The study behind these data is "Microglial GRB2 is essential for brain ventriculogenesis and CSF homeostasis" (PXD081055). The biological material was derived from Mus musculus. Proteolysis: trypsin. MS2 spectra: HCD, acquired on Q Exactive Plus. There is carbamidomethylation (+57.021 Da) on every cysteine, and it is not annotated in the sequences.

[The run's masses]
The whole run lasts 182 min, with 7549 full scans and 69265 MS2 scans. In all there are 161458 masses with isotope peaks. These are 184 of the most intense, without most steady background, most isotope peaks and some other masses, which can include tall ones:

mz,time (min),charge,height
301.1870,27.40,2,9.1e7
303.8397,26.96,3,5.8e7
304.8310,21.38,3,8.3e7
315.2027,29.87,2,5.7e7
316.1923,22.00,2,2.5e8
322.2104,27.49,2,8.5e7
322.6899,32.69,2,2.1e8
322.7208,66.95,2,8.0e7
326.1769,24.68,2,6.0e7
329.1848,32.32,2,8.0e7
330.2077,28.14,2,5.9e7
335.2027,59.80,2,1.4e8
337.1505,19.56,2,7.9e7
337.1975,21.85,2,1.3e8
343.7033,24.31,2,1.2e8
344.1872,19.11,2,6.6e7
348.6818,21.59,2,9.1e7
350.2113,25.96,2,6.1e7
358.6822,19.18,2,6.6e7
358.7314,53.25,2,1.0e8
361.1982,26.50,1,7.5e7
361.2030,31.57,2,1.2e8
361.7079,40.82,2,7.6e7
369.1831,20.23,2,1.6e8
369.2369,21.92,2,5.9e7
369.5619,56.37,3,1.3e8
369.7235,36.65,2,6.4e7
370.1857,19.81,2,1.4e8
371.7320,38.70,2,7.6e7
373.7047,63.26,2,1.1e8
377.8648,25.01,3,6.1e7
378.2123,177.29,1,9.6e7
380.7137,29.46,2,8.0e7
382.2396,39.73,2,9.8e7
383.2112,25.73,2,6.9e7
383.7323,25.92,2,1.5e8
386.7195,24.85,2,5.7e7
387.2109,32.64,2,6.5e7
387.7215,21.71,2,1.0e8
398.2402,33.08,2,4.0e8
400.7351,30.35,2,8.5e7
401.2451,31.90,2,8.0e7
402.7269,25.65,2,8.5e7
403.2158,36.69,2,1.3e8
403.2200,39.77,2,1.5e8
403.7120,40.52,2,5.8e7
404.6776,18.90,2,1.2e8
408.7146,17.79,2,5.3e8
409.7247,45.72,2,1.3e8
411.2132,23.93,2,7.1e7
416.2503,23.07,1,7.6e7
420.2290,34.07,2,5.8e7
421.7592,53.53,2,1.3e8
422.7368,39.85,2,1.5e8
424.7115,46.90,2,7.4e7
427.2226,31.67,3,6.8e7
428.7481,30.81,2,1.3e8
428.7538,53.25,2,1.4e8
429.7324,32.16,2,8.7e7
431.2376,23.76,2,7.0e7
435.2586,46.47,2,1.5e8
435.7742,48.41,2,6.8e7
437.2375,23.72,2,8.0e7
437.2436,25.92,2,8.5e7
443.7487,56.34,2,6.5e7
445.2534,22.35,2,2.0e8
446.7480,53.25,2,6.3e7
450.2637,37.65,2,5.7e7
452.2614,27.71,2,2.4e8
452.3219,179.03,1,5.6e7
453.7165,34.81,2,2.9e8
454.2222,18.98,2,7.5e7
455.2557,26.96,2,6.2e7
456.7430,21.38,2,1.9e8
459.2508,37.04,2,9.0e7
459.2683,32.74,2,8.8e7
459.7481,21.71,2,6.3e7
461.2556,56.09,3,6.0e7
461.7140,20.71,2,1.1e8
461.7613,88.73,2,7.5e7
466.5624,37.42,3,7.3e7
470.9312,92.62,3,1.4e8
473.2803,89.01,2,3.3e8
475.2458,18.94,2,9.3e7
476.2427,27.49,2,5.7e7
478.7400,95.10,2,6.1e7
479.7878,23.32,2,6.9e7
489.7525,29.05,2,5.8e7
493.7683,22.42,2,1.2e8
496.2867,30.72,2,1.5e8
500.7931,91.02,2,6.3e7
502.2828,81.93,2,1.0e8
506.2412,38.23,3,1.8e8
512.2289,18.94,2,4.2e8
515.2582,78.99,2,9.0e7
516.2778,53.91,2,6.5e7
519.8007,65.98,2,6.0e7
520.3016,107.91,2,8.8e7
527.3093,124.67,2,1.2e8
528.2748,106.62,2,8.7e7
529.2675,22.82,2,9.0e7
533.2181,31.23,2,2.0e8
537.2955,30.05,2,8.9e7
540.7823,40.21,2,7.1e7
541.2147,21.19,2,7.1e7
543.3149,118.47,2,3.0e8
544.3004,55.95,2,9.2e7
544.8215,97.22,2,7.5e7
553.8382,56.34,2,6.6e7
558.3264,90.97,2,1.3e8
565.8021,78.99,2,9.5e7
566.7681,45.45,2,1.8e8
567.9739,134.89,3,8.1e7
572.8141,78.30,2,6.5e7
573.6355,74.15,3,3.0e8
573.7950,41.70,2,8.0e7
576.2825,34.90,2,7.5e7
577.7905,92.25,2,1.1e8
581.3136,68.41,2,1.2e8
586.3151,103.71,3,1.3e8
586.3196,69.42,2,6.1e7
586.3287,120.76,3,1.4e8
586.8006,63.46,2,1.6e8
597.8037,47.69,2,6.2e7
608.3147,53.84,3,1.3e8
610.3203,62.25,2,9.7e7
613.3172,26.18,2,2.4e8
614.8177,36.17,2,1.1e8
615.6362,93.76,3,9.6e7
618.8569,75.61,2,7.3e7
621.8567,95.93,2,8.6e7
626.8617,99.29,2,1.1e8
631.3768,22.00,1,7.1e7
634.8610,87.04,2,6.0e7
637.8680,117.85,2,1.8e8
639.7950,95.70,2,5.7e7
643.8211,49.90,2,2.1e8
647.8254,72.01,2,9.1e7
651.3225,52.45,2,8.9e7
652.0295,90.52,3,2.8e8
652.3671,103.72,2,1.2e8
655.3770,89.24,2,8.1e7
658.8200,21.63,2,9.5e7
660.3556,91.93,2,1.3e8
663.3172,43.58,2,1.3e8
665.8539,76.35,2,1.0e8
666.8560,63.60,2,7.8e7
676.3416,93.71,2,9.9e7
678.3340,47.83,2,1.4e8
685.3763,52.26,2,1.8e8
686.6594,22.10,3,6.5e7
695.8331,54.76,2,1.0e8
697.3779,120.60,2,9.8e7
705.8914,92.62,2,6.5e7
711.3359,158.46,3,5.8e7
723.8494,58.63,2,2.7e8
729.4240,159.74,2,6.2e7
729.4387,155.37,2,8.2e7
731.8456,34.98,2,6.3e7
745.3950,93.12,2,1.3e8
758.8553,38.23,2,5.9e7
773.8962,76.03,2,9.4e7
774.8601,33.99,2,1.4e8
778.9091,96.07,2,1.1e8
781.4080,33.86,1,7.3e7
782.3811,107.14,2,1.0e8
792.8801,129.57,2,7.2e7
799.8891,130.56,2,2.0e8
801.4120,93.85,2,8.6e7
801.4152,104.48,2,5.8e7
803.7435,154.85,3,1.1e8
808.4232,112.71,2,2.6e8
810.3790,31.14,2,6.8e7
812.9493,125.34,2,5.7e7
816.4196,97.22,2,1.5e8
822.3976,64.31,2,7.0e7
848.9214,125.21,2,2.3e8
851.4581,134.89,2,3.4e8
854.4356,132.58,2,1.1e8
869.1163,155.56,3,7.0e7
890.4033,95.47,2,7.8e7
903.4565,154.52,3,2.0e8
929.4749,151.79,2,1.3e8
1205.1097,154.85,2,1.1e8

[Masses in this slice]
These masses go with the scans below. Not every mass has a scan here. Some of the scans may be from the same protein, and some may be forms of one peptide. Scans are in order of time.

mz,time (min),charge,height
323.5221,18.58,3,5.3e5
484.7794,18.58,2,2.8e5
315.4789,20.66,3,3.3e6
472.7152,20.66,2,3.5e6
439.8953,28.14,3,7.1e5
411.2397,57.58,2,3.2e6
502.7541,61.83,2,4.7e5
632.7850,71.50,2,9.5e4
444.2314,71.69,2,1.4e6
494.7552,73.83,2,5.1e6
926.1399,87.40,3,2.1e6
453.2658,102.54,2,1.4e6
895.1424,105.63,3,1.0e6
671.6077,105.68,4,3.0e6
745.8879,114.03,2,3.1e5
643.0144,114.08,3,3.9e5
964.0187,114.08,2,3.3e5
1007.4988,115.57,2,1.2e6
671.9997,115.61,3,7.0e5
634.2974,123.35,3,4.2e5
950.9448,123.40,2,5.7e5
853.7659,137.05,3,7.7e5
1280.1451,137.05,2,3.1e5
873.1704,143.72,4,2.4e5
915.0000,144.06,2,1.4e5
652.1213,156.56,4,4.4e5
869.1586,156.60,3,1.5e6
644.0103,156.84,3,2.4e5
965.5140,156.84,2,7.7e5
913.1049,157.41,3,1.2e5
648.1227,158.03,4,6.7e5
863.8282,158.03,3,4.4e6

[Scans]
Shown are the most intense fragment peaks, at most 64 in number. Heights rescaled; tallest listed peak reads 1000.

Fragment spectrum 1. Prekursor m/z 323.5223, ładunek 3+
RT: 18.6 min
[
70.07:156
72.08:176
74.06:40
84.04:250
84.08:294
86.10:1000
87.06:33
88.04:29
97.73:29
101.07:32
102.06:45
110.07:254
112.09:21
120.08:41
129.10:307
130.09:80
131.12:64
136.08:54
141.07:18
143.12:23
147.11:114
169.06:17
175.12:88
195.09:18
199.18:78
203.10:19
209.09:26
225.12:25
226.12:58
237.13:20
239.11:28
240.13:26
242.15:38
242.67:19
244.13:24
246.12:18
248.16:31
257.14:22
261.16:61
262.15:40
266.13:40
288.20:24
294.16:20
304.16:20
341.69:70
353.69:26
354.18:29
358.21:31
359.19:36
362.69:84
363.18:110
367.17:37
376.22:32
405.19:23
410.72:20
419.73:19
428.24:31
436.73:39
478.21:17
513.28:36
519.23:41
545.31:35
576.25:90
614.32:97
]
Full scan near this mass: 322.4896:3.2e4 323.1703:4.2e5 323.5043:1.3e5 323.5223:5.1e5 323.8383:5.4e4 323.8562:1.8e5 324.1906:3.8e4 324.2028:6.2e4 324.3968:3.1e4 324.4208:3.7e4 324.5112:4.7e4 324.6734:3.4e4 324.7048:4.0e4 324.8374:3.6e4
Explained peaks:
* 147.11 = y1
* 74.06 = y1++
* 248.16 = y2
* 376.22 = y3
* 513.28 = y4
* 257.14 = y4++
* 614.32 = y5
* 428.24 = y7++
* 129.10 = y1-H2O
* 130.09 = y1-NH3
* 358.21 = y3-H2O
* 359.19 = y3-NH3
* 362.69 = y6-H2O++
* 363.18 = y6-NH3++
* 419.73 = y7-NH3++
* 199.18 = a2
* 239.11 = internal-TH
* 242.15 = internal-LQ
* 367.17 = internal-QTH
* 84.04 = immonium Q-NH3
* 84.08 = immonium K-NH3
* 86.10 = immonium L/I
* 101.07 = immonium Q
* 110.07 = immonium H
Potential peptides: {"LLQTHQTK": "almost certain"}

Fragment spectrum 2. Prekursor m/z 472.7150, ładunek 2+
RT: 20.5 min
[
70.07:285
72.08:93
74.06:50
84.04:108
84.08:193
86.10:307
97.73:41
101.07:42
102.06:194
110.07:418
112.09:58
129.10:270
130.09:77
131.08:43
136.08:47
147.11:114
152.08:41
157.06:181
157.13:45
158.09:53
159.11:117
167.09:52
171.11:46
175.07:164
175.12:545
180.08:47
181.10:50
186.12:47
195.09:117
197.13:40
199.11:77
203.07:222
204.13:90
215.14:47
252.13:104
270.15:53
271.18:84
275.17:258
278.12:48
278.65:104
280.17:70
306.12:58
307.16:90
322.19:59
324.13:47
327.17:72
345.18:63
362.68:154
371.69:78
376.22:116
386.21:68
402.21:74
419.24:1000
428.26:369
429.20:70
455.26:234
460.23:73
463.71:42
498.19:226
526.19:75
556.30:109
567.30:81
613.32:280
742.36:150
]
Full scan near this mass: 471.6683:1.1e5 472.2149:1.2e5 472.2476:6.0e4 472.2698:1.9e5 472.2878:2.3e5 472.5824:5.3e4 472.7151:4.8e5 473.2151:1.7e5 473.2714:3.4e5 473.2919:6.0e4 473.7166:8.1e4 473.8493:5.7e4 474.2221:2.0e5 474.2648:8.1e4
Explained peaks:
* 175.12 = y1
* 322.19 = y2
* 419.24 = y3
* 556.30 = y4
* 278.65 = y4++
* 613.32 = y5
* 307.16 = y5++
* 742.36 = y6
* 371.69 = y6++
* 429.20 = y7++
* 203.07 = b2
* 526.19 = b5
* 158.09 = y1-NH3
* 402.21 = y3-NH3
* 362.68 = y6-H2O++
* 175.07 = a2
* 498.19 = a5
* 463.71 = precursor-H2O++
* 167.09 = internal-GH-CO
* 195.09 = internal-GH
* 306.12 = internal-EGH-H2O
* 324.13 = internal-EGH
* 70.07 = immonium P
* 84.04 = immonium E-H2O
* 102.06 = immonium E
* 110.07 = immonium H
* 112.09 = immonium R-NH3
Potential peptides: {"SDEGHPFR": "almost certain"}

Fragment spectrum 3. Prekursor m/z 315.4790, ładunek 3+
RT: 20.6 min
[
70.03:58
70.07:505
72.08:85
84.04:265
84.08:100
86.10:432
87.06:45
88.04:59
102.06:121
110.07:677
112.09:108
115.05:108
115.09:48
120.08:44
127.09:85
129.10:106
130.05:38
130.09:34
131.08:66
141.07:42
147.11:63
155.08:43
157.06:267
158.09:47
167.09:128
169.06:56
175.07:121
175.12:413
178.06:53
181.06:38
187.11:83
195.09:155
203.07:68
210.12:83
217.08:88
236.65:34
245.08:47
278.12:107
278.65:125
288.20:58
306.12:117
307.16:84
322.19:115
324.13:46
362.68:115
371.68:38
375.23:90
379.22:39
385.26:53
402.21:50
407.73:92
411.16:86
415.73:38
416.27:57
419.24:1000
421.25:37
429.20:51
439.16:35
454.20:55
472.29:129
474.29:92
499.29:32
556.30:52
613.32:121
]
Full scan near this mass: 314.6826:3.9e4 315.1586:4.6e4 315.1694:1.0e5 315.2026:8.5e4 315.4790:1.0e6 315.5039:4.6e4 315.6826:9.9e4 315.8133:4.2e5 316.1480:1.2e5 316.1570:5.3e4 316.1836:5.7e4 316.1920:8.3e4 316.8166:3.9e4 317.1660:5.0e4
Same neutral mass as scan 2, in a different charge state and at about the same time. Recurring here: scan 2's y2, y3, y4, y4++, y5, y5++, y6++ and y7++.
Explained peaks:
* 175.12 = y1
* 322.19 = y2
* 419.24 = y3
* 210.12 = y3++
* 556.30 = y4
* 278.65 = y4++
* 613.32 = y5
* 307.16 = y5++
* 371.68 = y6++
* 429.20 = y7++
* 203.07 = b2
* 158.09 = y1-NH3
* 402.21 = y3-NH3
* 362.68 = y6-H2O++
* 175.07 = a2
* 167.09 = internal-GH-CO
* 195.09 = internal-GH
* 217.08 = internal-DE-CO
* 245.08 = internal-DE
* 306.12 = internal-EGH-H2O
* 324.13 = internal-EGH
* 439.16 = internal-DEGH
* 70.07 = immonium P
* 84.04 = immonium E-H2O
* 88.04 = immonium D
* 102.06 = immonium E
* 110.07 = immonium H
* 112.09 = immonium R-NH3
* 120.08 = immonium F
Potential peptides: {"SDEGHPFR": "almost certain"}

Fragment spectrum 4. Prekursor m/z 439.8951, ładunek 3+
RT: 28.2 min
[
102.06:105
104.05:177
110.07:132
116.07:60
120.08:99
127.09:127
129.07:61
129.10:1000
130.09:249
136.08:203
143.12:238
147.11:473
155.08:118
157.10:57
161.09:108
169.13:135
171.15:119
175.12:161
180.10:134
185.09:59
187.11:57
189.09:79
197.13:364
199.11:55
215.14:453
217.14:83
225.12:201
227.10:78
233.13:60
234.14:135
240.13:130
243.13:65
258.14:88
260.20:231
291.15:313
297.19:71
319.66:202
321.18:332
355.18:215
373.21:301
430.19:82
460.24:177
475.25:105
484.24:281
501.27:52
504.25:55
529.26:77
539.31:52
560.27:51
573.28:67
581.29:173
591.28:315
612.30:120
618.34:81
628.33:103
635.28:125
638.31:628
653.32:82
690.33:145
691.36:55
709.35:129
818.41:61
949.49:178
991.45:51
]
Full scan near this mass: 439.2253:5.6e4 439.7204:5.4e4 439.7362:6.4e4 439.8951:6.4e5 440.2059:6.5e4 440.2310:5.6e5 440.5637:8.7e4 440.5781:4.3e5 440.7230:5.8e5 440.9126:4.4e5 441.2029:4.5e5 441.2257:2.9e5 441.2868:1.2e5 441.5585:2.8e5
Explained peaks:
* 147.11 = y1
* 373.21 = y3
* 187.11 = y3++
* 460.24 = y4
* 591.28 = y5
* 991.45 = y9
* 560.27 = y10++
* 628.33 = b6
* 129.10 = y1-H2O
* 130.09 = y1-NH3
* 258.14 = y2-H2O
* 171.15 = a2
* 430.19 = internal-KEDG
* 102.06 = immonium E
* 104.05 = immonium M
Potential peptides: {"VVKEDGVMSPEK": "almost certain"}

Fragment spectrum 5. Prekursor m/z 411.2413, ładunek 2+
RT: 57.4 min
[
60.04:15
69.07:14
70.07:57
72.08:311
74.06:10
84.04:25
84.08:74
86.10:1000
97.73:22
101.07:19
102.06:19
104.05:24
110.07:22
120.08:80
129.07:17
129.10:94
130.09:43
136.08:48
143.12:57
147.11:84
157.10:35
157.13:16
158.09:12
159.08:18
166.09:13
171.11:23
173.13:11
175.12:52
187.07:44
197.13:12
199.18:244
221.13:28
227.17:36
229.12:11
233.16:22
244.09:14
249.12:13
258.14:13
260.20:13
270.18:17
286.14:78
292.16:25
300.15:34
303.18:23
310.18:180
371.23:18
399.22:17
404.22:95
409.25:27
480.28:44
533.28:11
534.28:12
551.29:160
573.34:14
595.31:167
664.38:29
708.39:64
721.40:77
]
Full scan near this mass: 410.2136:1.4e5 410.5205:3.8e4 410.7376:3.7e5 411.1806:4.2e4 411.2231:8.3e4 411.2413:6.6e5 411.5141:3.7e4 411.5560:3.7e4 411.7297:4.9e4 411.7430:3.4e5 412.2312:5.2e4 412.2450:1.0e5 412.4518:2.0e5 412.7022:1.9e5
Explained peaks:
* 147.11 = y1
* 310.18 = y2
* 409.25 = y3
* 480.28 = y4
* 595.31 = y5
* 708.39 = y6
* 227.17 = b2
* 129.10 = y1-H2O
* 130.09 = y1-NH3
* 292.16 = y2-H2O
* 199.18 = a2
* 143.12 = internal-AV-CO
* 159.08 = internal-DA-CO
* 171.11 = internal-AV
* 187.07 = internal-DA
* 229.12 = internal-LD
* 286.14 = internal-DAV
* 300.15 = internal-LDA
* 399.22 = internal-LDAV
* 72.08 = immonium V
* 84.08 = immonium K-NH3
* 86.10 = immonium L/I
* 136.08 = immonium Y
Potential peptides: {"LLDAVYK": "about even", "ILDAVYK": "about even"}
These differ only by I and L, which have the same mass.

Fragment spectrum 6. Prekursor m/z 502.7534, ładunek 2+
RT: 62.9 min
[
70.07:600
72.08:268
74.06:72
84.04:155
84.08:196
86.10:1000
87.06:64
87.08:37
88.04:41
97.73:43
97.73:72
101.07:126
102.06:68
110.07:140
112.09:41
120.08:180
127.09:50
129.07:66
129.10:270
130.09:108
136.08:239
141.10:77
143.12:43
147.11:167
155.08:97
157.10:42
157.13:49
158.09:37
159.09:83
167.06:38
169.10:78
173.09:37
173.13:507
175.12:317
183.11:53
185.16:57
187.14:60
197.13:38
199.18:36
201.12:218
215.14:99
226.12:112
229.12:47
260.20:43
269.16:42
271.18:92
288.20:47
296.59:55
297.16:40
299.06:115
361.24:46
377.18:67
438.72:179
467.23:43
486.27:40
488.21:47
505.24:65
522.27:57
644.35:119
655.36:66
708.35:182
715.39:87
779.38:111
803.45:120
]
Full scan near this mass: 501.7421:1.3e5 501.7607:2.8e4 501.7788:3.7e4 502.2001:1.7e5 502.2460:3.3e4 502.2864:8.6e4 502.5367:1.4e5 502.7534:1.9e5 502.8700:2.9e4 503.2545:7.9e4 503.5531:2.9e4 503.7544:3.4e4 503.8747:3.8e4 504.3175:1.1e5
Explained peaks:
* 175.12 = y1
* 522.27 = y4
* 708.35 = y5
* 779.38 = y6
* 438.72 = y7++
* 467.23 = y8++
* 129.07 = b2
* 226.12 = b3
* 297.16 = b4
* 158.09 = y1-NH3
* 505.24 = y4-NH3
* 644.35 = y5-CH4SO
* 715.39 = y6-CH4SO
* 101.07 = a2
* 269.16 = a4
* 70.07 = immonium P
* 72.08 = immonium V
* 74.06 = immonium T
* 112.09 = immonium R-NH3
* 159.09 = immonium W
Potential peptides: {"AGPAWM(ox)VTR": "almost certain"}

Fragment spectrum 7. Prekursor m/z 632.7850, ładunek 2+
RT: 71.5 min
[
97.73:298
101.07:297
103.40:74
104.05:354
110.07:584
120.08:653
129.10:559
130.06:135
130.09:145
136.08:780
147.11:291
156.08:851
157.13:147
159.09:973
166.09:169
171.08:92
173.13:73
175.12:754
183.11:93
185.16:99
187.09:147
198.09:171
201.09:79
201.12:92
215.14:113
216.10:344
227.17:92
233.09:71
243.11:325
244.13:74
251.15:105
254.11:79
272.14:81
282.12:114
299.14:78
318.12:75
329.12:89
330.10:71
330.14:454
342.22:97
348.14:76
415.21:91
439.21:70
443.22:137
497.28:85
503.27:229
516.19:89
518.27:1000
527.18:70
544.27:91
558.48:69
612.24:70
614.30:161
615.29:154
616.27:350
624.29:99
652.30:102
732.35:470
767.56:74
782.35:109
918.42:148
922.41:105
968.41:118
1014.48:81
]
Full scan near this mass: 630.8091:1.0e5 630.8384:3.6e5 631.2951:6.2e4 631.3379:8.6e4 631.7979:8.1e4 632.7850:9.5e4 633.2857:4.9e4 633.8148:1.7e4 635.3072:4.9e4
Explained peaks:
* 156.08 = y1
* 243.11 = y2
* 330.14 = y3
* 443.22 = y4
* 544.27 = y5
* 732.35 = y7
* 918.42 = y8
* 216.10 = b2
* 198.09 = b2-H2O
* 329.12 = b3-H2O
* 101.07 = a1
* 173.13 = internal-IS-CO
* 183.11 = internal-IS-H2O
* 201.12 = internal-IS
* 215.14 = internal-TI
* 318.12 = internal-MW
* 104.05 = immonium M
* 110.07 = immonium H
* 159.09 = immonium W
Potential peptides: {"QSMWTSTISSH": "almost certain"}

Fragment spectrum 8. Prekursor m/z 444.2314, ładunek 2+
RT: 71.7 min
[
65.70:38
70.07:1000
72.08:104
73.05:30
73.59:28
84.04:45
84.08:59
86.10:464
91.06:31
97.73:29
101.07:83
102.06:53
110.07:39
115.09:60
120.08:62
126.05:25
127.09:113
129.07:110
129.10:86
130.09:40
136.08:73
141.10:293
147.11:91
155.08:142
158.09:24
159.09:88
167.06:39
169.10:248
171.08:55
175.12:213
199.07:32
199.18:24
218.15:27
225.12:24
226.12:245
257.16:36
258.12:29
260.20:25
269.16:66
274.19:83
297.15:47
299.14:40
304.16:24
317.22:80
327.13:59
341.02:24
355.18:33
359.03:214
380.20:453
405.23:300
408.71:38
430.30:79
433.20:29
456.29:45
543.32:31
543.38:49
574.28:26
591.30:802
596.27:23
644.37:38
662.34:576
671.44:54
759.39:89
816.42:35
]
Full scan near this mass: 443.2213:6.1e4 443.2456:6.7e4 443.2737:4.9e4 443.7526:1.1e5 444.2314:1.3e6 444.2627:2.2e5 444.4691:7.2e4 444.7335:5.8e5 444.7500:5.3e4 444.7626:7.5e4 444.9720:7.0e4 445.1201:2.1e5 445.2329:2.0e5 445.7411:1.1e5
Explained peaks:
* 175.12 = y1
* 274.19 = y2
* 405.23 = y3
* 591.30 = y4
* 662.34 = y5
* 759.39 = y6
* 380.20 = y6++
* 816.42 = y7
* 408.71 = y7++
* 129.07 = b2
* 226.12 = b3
* 297.15 = b4
* 158.09 = y1-NH3
* 257.16 = y2-NH3
* 574.28 = y4-NH3
* 596.27 = b6-H2O
* 101.07 = a2
* 269.16 = a4
* 127.09 = internal-GP-CO
* 141.10 = internal-PA-CO
* 155.08 = internal-GP
* 169.10 = internal-PA
* 258.12 = internal-AW
* 355.18 = internal-PAW
* 70.07 = immonium P
* 72.08 = immonium V
* 159.09 = immonium W
Potential peptides: {"AGPAWMVR": "almost certain"}

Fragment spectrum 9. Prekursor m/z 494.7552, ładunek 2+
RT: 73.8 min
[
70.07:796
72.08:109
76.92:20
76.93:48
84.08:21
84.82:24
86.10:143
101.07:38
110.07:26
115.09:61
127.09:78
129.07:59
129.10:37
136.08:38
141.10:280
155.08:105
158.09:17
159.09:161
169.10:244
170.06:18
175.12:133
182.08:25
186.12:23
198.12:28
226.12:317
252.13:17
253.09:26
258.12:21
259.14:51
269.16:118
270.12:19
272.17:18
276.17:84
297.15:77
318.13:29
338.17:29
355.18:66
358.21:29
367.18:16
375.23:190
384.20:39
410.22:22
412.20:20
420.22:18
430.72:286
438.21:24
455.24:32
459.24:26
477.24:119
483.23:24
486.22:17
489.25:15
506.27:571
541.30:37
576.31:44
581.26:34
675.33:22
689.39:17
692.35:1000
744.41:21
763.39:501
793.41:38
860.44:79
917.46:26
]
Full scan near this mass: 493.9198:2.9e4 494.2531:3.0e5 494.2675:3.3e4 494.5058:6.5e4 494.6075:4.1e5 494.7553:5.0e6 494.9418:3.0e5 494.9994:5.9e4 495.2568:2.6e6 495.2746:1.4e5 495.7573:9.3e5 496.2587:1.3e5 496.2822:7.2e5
Relative to scan 6, the neutral mass is about 16.00 Da lighter. Recurring here: scan 6's b2, b3, b4 and y1. Shifted by that mass, divided by the ion's charge: scan 6's y4 to 506.27, y5 to 692.35, y6 to 763.39, y7++ to 430.72, y8++ to 459.24.
Explained peaks:
* 175.12 = y1
* 276.17 = y2
* 375.23 = y3
* 506.27 = y4
* 692.35 = y5
* 763.39 = y6
* 860.44 = y7
* 430.72 = y7++
* 917.46 = y8
* 459.24 = y8++
* 129.07 = b2
* 226.12 = b3
* 297.15 = b4
* 483.23 = b5
* 158.09 = y1-NH3
* 259.14 = y2-NH3
* 358.21 = y3-NH3
* 489.25 = y4-NH3
* 675.33 = y5-NH3
* 338.17 = y5-NH3++
* 101.07 = a2
* 198.12 = a3
* 269.16 = a4
* 455.24 = a5
* 127.09 = internal-GP-CO
* 141.10 = internal-PA-CO
* 155.08 = internal-GP
* 169.10 = internal-PA
* 258.12 = internal-AW
* 318.13 = internal-WM
* 355.18 = internal-PAW
* 412.20 = internal-GPAW
* 70.07 = immonium P
* 72.08 = immonium V
* 159.09 = immonium W
Potential peptides: {"AGPAWMVTR": "almost certain"}

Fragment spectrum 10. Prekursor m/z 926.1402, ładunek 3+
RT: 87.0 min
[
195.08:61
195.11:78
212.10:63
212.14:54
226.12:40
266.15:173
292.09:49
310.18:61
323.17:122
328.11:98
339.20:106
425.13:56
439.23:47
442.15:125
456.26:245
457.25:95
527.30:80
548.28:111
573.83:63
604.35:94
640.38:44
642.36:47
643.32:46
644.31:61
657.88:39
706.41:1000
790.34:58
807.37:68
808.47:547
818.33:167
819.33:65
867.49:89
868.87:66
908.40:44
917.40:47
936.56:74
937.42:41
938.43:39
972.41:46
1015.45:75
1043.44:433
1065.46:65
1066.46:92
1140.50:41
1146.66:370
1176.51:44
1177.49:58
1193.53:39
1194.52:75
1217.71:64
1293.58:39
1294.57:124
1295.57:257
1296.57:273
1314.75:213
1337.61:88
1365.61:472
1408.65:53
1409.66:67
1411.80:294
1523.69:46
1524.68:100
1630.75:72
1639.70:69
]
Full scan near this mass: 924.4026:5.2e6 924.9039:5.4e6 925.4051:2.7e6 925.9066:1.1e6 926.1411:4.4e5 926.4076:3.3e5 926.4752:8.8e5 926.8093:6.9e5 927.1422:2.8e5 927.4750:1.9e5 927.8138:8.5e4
Explained peaks:
* 456.26 = y4
* 527.30 = y5
* 640.38 = y6
* 808.47 = y8
* 1146.66 = y11
* 573.83 = y11++
* 1217.71 = y12
* 1314.75 = y13
* 657.88 = y13++
* 1411.80 = y14
* 706.41 = y14++
* 867.49 = y17++
* 818.33 = b7
* 972.41 = b9
* 1043.44 = b10
* 1140.50 = b11
* 1365.61 = b13
* 1630.75 = b16
* 439.23 = y4-NH3
* 807.37 = b16-NH3++
* 790.34 = a7
* 1015.45 = a10
* 1337.61 = a13
* 195.11 = internal-PP
* 226.12 = internal-PQ
* 266.15 = internal-APP
* 323.17 = internal-PPQ
* 339.20 = internal-PLQ
* 548.28 = internal-PGAPPQ
* 604.35 = internal-PPAPLQ
Potential peptides: {"YSEATEHPGAPPQPPAPLQPALAPPSR": "highly likely"}

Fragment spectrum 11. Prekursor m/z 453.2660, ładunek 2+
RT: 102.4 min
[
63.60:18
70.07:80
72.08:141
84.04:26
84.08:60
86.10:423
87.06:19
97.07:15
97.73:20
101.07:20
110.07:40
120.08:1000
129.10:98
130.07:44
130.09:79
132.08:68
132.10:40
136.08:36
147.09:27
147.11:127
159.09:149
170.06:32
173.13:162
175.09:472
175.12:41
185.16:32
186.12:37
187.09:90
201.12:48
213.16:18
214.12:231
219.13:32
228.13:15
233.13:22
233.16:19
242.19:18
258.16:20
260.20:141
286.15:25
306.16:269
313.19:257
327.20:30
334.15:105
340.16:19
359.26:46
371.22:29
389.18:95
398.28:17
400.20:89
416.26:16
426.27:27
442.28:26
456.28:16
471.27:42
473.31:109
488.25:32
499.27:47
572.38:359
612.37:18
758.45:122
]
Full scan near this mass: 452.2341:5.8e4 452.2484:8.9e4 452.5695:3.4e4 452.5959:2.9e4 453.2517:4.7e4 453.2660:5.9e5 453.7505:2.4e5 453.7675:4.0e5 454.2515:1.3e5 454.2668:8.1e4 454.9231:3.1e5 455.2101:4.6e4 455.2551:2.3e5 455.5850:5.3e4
Explained peaks:
* 147.11 = y1
* 260.20 = y2
* 359.26 = y3
* 473.31 = y4
* 572.38 = y5
* 758.45 = y6
* 334.15 = b2
* 129.10 = y1-H2O
* 130.09 = y1-NH3
* 242.19 = y2-H2O
* 456.28 = y4-NH3
* 371.22 = y6-NH3++
* 306.16 = a2
* 185.16 = internal-VI-CO
* 186.12 = internal-VN-CO
* 213.16 = internal-VI
* 214.12 = internal-VN
* 258.16 = internal-WV-CO
* 286.15 = internal-WV
* 313.19 = internal-VNV
* 400.20 = internal-WVN
* 426.27 = internal-VNVI
* 499.27 = internal-WVNV
* 72.08 = immonium V
* 84.08 = immonium K-NH3
* 86.10 = immonium L/I
* 87.06 = immonium N
* 120.08 = immonium F
* 159.09 = immonium W
Potential peptides: {"FWVNVIK": "highly likely", "FWVNVLK": "less likely"}
These differ only by I and L, which have the same mass.

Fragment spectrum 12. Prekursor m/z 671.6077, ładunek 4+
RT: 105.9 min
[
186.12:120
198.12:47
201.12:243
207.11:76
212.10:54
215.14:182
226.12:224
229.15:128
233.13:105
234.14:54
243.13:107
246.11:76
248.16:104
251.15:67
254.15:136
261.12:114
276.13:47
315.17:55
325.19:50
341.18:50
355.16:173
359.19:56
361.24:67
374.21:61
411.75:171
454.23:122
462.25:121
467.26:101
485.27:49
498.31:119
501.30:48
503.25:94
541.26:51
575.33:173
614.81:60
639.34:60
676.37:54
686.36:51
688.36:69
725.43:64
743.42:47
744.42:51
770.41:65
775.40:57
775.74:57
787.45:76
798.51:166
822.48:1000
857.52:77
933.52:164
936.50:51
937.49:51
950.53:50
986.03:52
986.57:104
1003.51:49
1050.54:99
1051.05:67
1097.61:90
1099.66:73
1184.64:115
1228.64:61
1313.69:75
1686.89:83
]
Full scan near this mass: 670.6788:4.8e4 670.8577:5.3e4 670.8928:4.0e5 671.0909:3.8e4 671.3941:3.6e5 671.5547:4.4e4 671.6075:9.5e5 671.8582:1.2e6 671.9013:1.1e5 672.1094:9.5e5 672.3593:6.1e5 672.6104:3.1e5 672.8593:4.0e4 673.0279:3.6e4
Explained peaks:
* 248.16 = y2
* 361.24 = y3
* 498.31 = y4
* 725.43 = y6
* 822.48 = y7
* 411.75 = y7++
* 950.53 = y8
* 1097.61 = y9
* 1184.64 = y10
* 1313.69 = y11
* 1686.89 = y14
* 936.50 = y16++
* 986.03 = y17++
* 775.74 = y20+++
* 201.12 = b2
* 359.19 = b4
* 933.52 = y8-NH3
* 467.26 = y8-NH3++
* 254.15 = b3-H2O
* 341.18 = b4-H2O
* 186.12 = internal-GK
* 198.12 = internal-PQ-CO
* 212.10 = internal-PN
* 215.14 = internal-IT
* 226.12 = internal-PQ
* 233.13 = internal-PY-CO
* 243.13 = internal-LE
* 246.11 = internal-SAS
* 251.15 = internal-LH
* 261.12 = internal-PY
* 276.13 = internal-FQ
* 325.19 = internal-PNL
* 355.16 = internal-PQE
* 374.21 = internal-PYL
* 454.23 = internal-PQEV
* 462.25 = internal-PNLH
* 503.25 = internal-PYLE
* 575.33 = internal-PNLHI
* 639.34 = internal-PQEVGK
* 676.37 = internal-PNLHIT
Potential peptides: {"LSASPQEVGKPYLESFQPNLHITK": "almost certain"}

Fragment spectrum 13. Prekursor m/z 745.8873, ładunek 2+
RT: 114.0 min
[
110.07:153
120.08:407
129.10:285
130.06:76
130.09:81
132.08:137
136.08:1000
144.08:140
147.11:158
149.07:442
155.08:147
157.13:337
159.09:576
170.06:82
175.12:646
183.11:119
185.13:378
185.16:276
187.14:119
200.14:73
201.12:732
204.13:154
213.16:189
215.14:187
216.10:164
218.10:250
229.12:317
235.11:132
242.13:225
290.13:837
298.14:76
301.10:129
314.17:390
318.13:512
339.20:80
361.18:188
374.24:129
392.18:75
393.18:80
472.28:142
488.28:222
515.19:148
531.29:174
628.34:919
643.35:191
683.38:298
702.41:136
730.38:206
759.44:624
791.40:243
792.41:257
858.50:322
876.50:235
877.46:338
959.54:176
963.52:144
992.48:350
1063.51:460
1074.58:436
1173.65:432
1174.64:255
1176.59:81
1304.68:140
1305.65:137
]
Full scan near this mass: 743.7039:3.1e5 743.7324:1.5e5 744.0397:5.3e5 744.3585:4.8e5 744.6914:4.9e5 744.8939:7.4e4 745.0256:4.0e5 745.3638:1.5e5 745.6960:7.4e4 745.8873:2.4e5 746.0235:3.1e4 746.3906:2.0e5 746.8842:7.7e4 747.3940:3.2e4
Explained peaks:
* 147.11 = y1
* 204.13 = y2
* 374.24 = y4
* 488.28 = y5
* 702.41 = y7
* 759.44 = y8
* 858.50 = y9
* 959.54 = y10
* 1074.58 = y11
* 1173.65 = y12
* 1304.68 = y13
* 318.13 = b2
* 129.10 = y1-H2O
* 130.09 = y1-NH3
* 290.13 = a2
* 159.09 = immonium W
Potential peptides: {"WMVDTVGTLNGLGK": "almost certain"}

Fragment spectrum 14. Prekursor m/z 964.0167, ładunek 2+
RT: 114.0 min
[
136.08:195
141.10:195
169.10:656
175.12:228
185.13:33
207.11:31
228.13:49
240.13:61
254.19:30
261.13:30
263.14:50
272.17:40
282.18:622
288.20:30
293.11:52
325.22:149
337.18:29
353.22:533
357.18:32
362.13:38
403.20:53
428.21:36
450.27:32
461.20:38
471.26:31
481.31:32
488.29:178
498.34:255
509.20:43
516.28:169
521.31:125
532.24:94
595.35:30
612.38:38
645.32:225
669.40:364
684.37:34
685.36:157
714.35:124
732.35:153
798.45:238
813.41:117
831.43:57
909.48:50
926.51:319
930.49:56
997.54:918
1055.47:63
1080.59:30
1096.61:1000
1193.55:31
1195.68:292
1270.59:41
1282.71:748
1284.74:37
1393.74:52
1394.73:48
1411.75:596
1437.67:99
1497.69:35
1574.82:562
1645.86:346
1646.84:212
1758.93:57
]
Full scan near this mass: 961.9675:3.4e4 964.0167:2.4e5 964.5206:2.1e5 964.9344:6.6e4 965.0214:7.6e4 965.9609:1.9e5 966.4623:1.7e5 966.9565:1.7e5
Explained peaks:
* 175.12 = y1
* 288.20 = y2
* 498.34 = y4
* 612.38 = y5
* 669.40 = y6
* 798.45 = y7
* 926.51 = y8
* 997.54 = y9
* 1096.61 = y10
* 1195.68 = y11
* 1282.71 = y12
* 1411.75 = y13
* 1574.82 = y14
* 1645.86 = y15
* 1758.93 = y16
* 169.10 = b2
* 282.18 = b3
* 353.22 = b4
* 516.28 = b5
* 645.32 = b6
* 732.35 = b7
* 831.43 = b8
* 930.49 = b9
* 481.31 = y4-NH3
* 909.48 = y8-NH3
* 1393.74 = y13-H2O
* 1394.73 = y13-NH3
* 714.35 = b7-H2O
* 813.41 = b8-H2O
* 141.10 = a2
* 254.19 = a3
* 325.22 = a4
* 488.29 = a5
* 185.13 = internal-AL
* 293.11 = internal-YE
* 428.21 = internal-VAQE
* 136.08 = immonium Y
Potential peptides: {"PALAYESVVAQEGNPILR": "almost certain"}

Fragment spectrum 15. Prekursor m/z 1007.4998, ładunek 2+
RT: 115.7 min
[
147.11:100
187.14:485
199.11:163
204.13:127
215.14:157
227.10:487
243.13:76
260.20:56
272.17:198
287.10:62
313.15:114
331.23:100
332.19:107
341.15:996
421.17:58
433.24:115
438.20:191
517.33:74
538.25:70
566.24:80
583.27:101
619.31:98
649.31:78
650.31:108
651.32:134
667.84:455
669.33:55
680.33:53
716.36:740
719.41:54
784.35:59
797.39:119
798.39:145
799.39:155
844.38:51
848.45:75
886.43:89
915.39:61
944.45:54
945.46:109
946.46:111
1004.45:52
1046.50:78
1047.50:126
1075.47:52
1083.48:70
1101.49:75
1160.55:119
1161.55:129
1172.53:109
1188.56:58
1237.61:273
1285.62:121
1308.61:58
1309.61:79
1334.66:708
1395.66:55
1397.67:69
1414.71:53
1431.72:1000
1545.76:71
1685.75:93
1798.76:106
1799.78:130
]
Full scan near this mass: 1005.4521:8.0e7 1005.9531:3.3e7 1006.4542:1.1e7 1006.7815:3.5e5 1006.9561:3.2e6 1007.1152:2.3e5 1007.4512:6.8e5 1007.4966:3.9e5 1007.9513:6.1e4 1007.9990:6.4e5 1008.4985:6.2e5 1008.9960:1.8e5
Explained peaks:
* 147.11 = y1
* 260.20 = y2
* 331.23 = y3
* 517.33 = y5
* 719.41 = y7
* 848.45 = y8
* 1237.61 = y11
* 619.31 = y11++
* 1334.66 = y12
* 667.84 = y12++
* 1431.72 = y13
* 716.36 = y13++
* 1545.76 = y14
* 886.43 = y16++
* 243.13 = b2
* 583.27 = b5
* 680.33 = b6
* 566.24 = b5-NH3
* 215.14 = a2
* 199.11 = internal-EP-CO
* 227.10 = internal-EP
* 341.15 = internal-PEN
* 438.20 = internal-PENP
Potential peptides: {"LEPENPPPYEEAMSVALK": "almost certain"}

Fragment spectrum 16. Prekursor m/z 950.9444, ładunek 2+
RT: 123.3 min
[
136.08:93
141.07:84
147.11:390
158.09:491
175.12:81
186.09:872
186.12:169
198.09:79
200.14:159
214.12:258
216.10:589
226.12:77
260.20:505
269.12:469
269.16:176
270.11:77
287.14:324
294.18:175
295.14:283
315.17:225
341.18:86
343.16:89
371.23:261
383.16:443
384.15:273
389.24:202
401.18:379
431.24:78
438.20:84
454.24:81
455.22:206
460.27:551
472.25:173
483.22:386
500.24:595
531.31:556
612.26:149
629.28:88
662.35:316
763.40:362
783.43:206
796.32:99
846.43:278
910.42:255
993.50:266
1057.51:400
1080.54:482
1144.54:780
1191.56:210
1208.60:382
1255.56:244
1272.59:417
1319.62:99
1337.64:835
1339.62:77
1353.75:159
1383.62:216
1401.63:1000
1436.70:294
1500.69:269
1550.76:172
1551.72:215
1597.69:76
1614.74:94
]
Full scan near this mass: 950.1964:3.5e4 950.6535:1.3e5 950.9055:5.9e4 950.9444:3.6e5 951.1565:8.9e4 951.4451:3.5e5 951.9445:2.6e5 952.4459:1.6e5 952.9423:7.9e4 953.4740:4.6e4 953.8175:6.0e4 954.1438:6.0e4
Explained peaks:
* 147.11 = y1
* 260.20 = y2
* 389.24 = y3
* 460.27 = y4
* 531.31 = y5
* 662.35 = y6
* 763.40 = y7
* 910.42 = y8
* 1057.51 = y9
* 1144.54 = y10
* 1272.59 = y11
* 1401.63 = y12
* 1500.69 = y13
* 1614.74 = y14
* 186.09 = b2
* 287.14 = b3
* 401.18 = b4
* 500.24 = b5
* 629.28 = b6
* 371.23 = y3-H2O
* 846.43 = y8-CH4SO
* 993.50 = y9-CH4SO
* 1080.54 = y10-CH4SO
* 1208.60 = y11-CH4SO
* 1255.56 = y11-NH3
* 1337.64 = y12-CH4SO
* 1383.62 = y12-H2O
* 1436.70 = y13-CH4SO
* 269.12 = b3-H2O
* 270.11 = b3-NH3
* 383.16 = b4-H2O
* 384.15 = b4-NH3
* 483.22 = b5-NH3
* 612.26 = b6-NH3
* 158.09 = a2
* 472.25 = a5
* 186.12 = internal-NV-CO
* 198.09 = internal-TN-H2O
* 214.12 = internal-NV
* 216.10 = internal-TN
* 315.17 = internal-TNV
* 343.16 = internal-NVE
Potential peptides: {"NATNVEQSFM(ox)TMAAEIK": "almost certain"}

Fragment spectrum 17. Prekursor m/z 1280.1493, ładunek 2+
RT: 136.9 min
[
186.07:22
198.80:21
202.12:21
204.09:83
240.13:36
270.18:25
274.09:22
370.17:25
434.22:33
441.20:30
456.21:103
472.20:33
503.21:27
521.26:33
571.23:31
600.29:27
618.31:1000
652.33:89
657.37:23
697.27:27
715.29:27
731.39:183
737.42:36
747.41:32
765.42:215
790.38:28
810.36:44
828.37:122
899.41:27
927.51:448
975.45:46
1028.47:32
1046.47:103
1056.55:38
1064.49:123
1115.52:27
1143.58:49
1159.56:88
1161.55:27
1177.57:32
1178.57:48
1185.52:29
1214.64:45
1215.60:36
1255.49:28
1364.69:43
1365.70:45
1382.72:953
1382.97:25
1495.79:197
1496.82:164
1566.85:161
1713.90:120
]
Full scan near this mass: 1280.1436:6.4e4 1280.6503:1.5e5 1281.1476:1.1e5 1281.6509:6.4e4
Explained peaks:
* 434.22 = y4
* 521.26 = y5
* 618.31 = y6
* 731.39 = y7
* 927.51 = y9
* 1056.55 = y10
* 1143.58 = y11
* 1214.64 = y12
* 1382.72 = y14
* 1495.79 = y15
* 1566.85 = y16
* 1713.90 = y17
* 503.21 = b6
* 1064.49 = b11
* 1177.57 = b12
* 600.29 = y6-H2O
* 1364.69 = y14-H2O
* 1365.70 = y14-NH3
* 370.17 = b5-H2O
* 715.29 = b8-H2O
* 828.37 = b9-H2O
* 975.45 = b10-H2O
* 1046.47 = b11-H2O
* 1159.56 = b12-H2O
* 240.13 = internal-PAA
* 456.21 = internal-PAASE
* 472.20 = internal-PSSAE
Potential peptides: {"GSGSVDETLFALPAASEPVIPSSAEK": "almost certain"}

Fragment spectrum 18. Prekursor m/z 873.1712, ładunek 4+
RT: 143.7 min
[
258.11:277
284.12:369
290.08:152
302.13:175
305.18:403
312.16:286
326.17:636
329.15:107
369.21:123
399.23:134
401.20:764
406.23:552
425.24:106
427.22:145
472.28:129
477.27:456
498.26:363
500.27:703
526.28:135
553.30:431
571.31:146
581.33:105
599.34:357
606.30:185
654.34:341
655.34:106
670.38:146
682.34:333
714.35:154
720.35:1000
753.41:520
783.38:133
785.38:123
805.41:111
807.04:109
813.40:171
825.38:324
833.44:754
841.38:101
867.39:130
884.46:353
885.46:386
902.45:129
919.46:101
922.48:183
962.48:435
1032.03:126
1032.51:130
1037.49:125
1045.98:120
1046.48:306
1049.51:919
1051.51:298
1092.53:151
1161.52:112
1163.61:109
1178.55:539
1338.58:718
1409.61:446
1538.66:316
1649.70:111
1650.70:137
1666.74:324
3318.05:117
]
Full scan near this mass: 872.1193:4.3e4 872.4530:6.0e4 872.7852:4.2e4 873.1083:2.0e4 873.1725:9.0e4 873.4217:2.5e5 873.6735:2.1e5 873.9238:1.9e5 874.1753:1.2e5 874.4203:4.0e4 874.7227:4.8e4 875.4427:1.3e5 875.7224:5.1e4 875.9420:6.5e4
Explained peaks:
* 305.18 = y3
* 406.23 = y4
* 477.27 = y5
* 606.30 = y6
* 720.35 = y7
* 833.44 = y8
* 962.48 = y9
* 1049.51 = y10
* 1178.55 = y11
* 1338.58 = y12
* 1409.61 = y13
* 1538.66 = y14
* 1666.74 = y15
* 1045.98 = y19++
* 401.20 = b4
* 500.27 = b5
* 599.34 = b6
* 670.38 = b7
* 902.45 = b9
* 1161.52 = y11-NH3
* 1649.70 = y15-NH3
* 312.16 = b3-H2O
* 581.33 = b6-H2O
* 753.41 = b8-H2O
* 884.46 = b9-H2O
* 472.28 = a5
* 258.11 = internal-QE
* 284.12 = internal-PEG
* 290.08 = internal-CE
* 302.13 = internal-TEA
* 326.17 = internal-PDL
* 329.15 = internal-QEA
* 369.21 = internal-GLTP
* 399.23 = internal-EAVV
* 425.24 = internal-PDLV
* 427.22 = internal-LTPD
* 498.26 = internal-PEGLT
* 553.30 = internal-PDLVQ
* 682.34 = internal-PDLVQE
* 885.46 = b9-H2O isotope
* 1650.70 = y15-NH3 isotope
Potential peptides: {"VTEAVVATMPEGLTPDLVQEACESELNEATGTK": "almost certain"}

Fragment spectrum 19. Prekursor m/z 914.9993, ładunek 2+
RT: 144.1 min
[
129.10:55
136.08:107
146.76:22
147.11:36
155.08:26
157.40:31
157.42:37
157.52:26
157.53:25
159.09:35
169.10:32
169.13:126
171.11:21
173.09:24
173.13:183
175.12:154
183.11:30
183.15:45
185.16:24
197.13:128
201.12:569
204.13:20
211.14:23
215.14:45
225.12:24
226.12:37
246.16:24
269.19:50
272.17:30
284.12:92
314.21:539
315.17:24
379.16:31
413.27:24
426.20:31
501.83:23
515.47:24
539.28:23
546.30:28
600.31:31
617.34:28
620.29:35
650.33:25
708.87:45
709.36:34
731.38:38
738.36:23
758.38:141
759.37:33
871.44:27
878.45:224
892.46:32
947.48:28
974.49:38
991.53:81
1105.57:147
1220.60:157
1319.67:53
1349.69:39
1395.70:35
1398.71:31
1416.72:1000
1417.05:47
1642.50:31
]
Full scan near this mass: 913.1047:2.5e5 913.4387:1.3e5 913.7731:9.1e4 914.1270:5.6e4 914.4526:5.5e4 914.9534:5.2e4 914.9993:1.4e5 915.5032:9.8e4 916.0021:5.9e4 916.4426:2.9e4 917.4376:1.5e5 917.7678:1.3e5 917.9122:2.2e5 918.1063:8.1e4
Explained peaks:
* 175.12 = y1
* 546.30 = y5
* 617.34 = y6
* 731.38 = y7
* 878.45 = y8
* 991.53 = y9
* 1105.57 = y10
* 1220.60 = y11
* 1319.67 = y12
* 1416.72 = y13
* 708.87 = y13++
* 201.12 = b2
* 314.21 = b3
* 413.27 = b4
* 600.31 = y6-NH3
* 1398.71 = y13-H2O
* 183.11 = b2-H2O
* 173.13 = a2
* 169.13 = internal-VP-CO
* 197.13 = internal-VP
* 426.20 = internal-PVDN
* 539.28 = internal-PVDNI
Potential peptides: {"SLLVPVDNIFNASQGVR": "almost certain"}

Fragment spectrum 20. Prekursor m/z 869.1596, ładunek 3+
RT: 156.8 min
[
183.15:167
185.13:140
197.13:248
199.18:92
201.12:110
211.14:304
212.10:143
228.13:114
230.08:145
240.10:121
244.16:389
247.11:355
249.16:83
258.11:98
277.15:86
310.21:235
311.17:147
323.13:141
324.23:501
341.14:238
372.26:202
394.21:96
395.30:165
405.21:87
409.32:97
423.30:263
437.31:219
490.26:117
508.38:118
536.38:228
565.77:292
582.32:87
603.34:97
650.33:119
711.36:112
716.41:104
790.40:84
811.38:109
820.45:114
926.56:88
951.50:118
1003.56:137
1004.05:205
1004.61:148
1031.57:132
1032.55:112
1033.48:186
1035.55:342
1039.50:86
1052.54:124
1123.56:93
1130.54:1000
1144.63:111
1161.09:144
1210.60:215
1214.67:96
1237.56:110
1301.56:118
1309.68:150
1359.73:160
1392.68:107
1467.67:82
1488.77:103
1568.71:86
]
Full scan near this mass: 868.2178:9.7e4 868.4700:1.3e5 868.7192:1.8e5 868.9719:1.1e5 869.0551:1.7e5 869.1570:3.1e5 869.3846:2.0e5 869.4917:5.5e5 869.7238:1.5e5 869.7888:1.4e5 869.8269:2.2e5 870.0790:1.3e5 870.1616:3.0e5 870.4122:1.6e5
Explained peaks:
* 244.16 = y2
* 372.26 = y3
* 1144.63 = y10
* 1359.73 = y12
* 1488.77 = y13
* 1035.55 = y19++
* 197.13 = b2
* 310.21 = b3
* 423.30 = b4
* 536.38 = b5
* 1004.61 = b10
* 395.30 = a4
* 508.38 = a5
* 311.17 = internal-PNV
* 324.23 = internal-PLL
* 437.31 = internal-PLLL
* 582.32 = internal-PNVSAL
Potential peptides: {"VPLLLPNVSALESQIEM(ox)GNIVKPK": "highly likely"}

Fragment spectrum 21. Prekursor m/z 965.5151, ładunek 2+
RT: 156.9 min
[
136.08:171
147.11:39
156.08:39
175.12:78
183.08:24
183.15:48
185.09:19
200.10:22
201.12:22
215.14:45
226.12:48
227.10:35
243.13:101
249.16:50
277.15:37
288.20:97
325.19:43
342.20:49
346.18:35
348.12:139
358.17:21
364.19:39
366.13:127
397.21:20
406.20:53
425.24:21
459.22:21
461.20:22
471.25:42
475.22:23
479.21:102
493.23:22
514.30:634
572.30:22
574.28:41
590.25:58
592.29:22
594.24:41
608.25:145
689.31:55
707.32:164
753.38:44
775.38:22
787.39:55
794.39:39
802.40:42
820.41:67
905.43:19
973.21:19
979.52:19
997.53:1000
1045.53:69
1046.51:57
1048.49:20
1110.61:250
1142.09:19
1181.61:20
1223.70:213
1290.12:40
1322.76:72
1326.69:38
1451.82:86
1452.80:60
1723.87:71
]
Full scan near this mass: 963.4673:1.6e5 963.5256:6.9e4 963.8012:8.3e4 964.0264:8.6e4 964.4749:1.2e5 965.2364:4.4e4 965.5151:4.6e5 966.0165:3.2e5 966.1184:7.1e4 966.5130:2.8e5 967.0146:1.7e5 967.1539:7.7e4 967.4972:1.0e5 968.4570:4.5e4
Explained peaks:
* 175.12 = y1
* 288.20 = y2
* 514.30 = y4
* 787.39 = y7
* 997.53 = y9
* 1110.61 = y10
* 1223.70 = y11
* 1322.76 = y12
* 1451.82 = y13
* 366.13 = b3
* 479.21 = b4
* 608.25 = b5
* 707.32 = b6
* 820.41 = b7
* 979.52 = y9-H2O
* 348.12 = b3-H2O
* 461.20 = b4-H2O
* 590.25 = b5-H2O
* 689.31 = b6-H2O
* 802.40 = b7-H2O
* 215.14 = internal-IE-CO
* 227.10 = internal-PE
* 243.13 = internal-IE
* 249.16 = internal-YI-CO
* 277.15 = internal-YI
* 342.20 = internal-IEV
* 346.18 = internal-SYI-H2O
* 364.19 = internal-SYI
* 406.20 = internal-YIE
* 493.23 = internal-SYIE
* 136.08 = immonium Y
Potential peptides: {"DSYIEVLLPLGTDPELR": "almost certain"}

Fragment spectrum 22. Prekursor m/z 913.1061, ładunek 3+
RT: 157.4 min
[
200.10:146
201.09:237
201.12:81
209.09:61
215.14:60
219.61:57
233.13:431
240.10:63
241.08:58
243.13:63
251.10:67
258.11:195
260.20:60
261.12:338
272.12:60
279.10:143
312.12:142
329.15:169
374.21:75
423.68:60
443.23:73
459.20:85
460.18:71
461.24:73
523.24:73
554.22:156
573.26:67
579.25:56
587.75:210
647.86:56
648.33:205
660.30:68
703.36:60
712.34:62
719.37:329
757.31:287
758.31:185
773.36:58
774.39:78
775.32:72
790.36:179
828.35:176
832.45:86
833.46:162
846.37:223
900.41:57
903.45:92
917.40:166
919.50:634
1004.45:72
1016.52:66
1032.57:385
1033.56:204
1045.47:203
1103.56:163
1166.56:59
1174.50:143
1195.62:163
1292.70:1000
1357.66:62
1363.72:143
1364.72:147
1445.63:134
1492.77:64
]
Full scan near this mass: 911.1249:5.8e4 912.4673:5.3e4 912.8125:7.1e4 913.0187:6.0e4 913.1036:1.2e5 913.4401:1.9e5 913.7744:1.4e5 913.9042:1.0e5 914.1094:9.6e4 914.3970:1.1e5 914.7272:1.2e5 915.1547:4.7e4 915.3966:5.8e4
Explained peaks:
* 260.20 = y2
* 648.33 = y5
* 719.37 = y6
* 832.45 = y7
* 919.50 = y8
* 1032.57 = y9
* 1195.62 = y10
* 1292.70 = y11
* 1363.72 = y12
* 1492.77 = y13
* 775.32 = b7
* 846.37 = b8
* 917.40 = b9
* 1045.47 = b10
* 1174.50 = b11
* 1445.63 = b14
* 209.09 = b2-H2O
* 757.31 = b7-H2O
* 758.31 = b7-NH3
* 828.35 = b8-H2O
* 200.10 = internal-AQ
* 201.09 = internal-EA
* 201.12 = internal-IS
* 233.13 = internal-PY-CO
* 240.10 = internal-QE-H2O
* 258.11 = internal-QE
* 261.12 = internal-PY
* 272.12 = internal-AEA
* 329.15 = internal-AQE
* 374.21 = internal-PYI
* 460.18 = internal-IACD
* 461.24 = internal-PYIS
* 1364.72 = y12 isotope
Potential peptides: {"EPESFNAAAQEAEAPYISIACDLIK": "almost certain"}

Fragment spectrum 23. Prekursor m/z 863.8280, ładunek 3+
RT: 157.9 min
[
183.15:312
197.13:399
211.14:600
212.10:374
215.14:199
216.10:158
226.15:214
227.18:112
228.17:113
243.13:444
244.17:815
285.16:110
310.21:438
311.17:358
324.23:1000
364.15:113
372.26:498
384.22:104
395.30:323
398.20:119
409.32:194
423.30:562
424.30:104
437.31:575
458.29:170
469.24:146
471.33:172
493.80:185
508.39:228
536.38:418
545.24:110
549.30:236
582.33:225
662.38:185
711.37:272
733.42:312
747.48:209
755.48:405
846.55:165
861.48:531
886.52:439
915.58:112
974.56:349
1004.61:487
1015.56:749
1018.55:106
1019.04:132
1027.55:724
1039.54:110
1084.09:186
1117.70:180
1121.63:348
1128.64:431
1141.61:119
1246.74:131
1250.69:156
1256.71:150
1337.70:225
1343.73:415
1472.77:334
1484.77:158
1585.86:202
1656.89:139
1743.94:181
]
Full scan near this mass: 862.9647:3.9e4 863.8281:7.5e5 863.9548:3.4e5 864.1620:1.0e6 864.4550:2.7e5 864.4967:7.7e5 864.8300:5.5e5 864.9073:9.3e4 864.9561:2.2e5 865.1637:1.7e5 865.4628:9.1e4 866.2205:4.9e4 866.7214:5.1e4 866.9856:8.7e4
Against scan 20, this peptide measures about 15.99 Da lighter. Shared peaks include scan 20's b2, b3, b4, b5, b10, y2 and y3. Moved by the same mass, divided by the ion's charge: scan 20's y10 to 1128.64, y12 to 1343.73, y13 to 1472.77, y19++ to 1027.55.
Explained peaks:
* 244.17 = y2
* 372.26 = y3
* 471.33 = y4
* 755.48 = y7
* 886.52 = y8
* 1015.56 = y9
* 1128.64 = y10
* 1256.71 = y11
* 1343.73 = y12
* 1472.77 = y13
* 1585.86 = y14
* 1656.89 = y15
* 1743.94 = y16
* 1027.55 = y19++
* 1084.09 = y20++
* 197.13 = b2
* 310.21 = b3
* 423.30 = b4
* 536.38 = b5
* 747.48 = b7
* 846.55 = b8
* 1004.61 = b10
* 1117.70 = b11
* 1246.74 = b12
* 226.15 = y2-H2O
* 1018.55 = y19-H2O++
* 1019.04 = y19-NH3++
* 395.30 = a4
* 508.39 = a5
* 183.15 = internal-PL-CO
* 211.14 = internal-PL
* 212.10 = internal-PN
* 215.14 = internal-LE-CO
* 216.10 = internal-SQ
* 227.18 = internal-LL
* 228.17 = internal-VK
* 243.13 = internal-LE
* 285.16 = internal-GNI
* 311.17 = internal-PNV
* 324.23 = internal-PLL
* 384.22 = internal-GNIV
* 398.20 = internal-PNVS
* 437.31 = internal-PLLL
* 469.24 = internal-PNVSA
* 582.33 = internal-PNVSAL
Potential peptides: {"VPLLLPNVSALESQIEMGNIVKPK": "highly likely"}

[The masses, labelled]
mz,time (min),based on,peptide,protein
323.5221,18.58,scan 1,LLQTHQTK,Kcnj10
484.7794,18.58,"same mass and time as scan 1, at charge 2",LLQTHQTK,Kcnj10
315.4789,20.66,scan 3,SDEGHPFR,Rtn4
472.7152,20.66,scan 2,SDEGHPFR,Rtn4
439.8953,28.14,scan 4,VVKEDGVMSPEK,Rtn4
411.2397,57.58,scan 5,LLDAVYK (I or L uncertain),Plxna1 (or a close relative)
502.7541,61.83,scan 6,AGPAWM(ox)VTR,Map6
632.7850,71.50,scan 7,QSMWTSTISSH,Qdpr
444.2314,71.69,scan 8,AGPAWMVR,Map6
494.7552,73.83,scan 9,AGPAWMVTR,Map6
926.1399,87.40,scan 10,YSEATEHPGAPPQPPAPLQPALAPPSR,Map6
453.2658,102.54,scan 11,FWVNVIK,Plxna1 (or a close relative)
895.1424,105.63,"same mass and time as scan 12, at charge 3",LSASPQEVGKPYLESFQPNLHITK,Rtn4
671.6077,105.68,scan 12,LSASPQEVGKPYLESFQPNLHITK,Rtn4
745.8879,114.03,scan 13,WMVDTVGTLNGLGK,Slc7a14
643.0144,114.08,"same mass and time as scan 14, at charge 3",PALAYESVVAQEGNPILR,Plxna1
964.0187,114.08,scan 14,PALAYESVVAQEGNPILR,Plxna1
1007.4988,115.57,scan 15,LEPENPPPYEEAMSVALK,Rtn4
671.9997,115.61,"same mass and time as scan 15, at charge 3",LEPENPPPYEEAMSVALK,Rtn4
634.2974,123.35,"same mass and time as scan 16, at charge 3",NATNVEQSFM(ox)TMAAEIK,Rab1a
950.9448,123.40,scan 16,NATNVEQSFM(ox)TMAAEIK,Rab1a
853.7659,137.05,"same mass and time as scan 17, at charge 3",GSGSVDETLFALPAASEPVIPSSAEK,Rtn4
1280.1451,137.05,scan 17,GSGSVDETLFALPAASEPVIPSSAEK,Rtn4
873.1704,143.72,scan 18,VTEAVVATMPEGLTPDLVQEACESELNEATGTK,Rtn4
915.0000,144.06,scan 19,SLLVPVDNIFNASQGVR,Mycbp2
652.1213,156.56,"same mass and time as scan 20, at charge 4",VPLLLPNVSALESQIEM(ox)GNIVKPK,Rtn4
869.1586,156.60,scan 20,VPLLLPNVSALESQIEM(ox)GNIVKPK,Rtn4
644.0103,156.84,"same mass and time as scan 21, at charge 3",DSYIEVLLPLGTDPELR,Acot9 (or a close relative)
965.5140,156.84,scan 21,DSYIEVLLPLGTDPELR,Acot9 (or a close relative)
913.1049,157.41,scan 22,EPESFNAAAQEAEAPYISIACDLIK,Rtn4
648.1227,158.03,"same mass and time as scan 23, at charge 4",VPLLLPNVSALESQIEMGNIVKPK,Rtn4
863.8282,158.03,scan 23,VPLLLPNVSALESQIEMGNIVKPK,Rtn4

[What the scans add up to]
- Scans 2, 3, 4, 12, 15, 17, 18, 20, 22 and 23: 8 peptides of Reticulon-4 (Rtn4, Q99P72). These scans cover residues 164-189, 336-347, 516-548, 630-647, 657-681, 765-788, 918-941 and 1037-1044 of its 1162 residues.
- Scans 5, 11 and 14: 3 peptides of Plexin-A1 (Plxna1, P70206). These scans cover residues 469-486, 1533-1539 and 1747-1753 of its 1894 residues. 2 of the peptides could also come from a close relative.
- Scans 6, 8, 9 and 10: 3 peptides of Microtubule-associated protein 6 (Map6, Q7TSJ2). These scans cover residues 33-59, 239-247 and 377-384 of its 906 residues.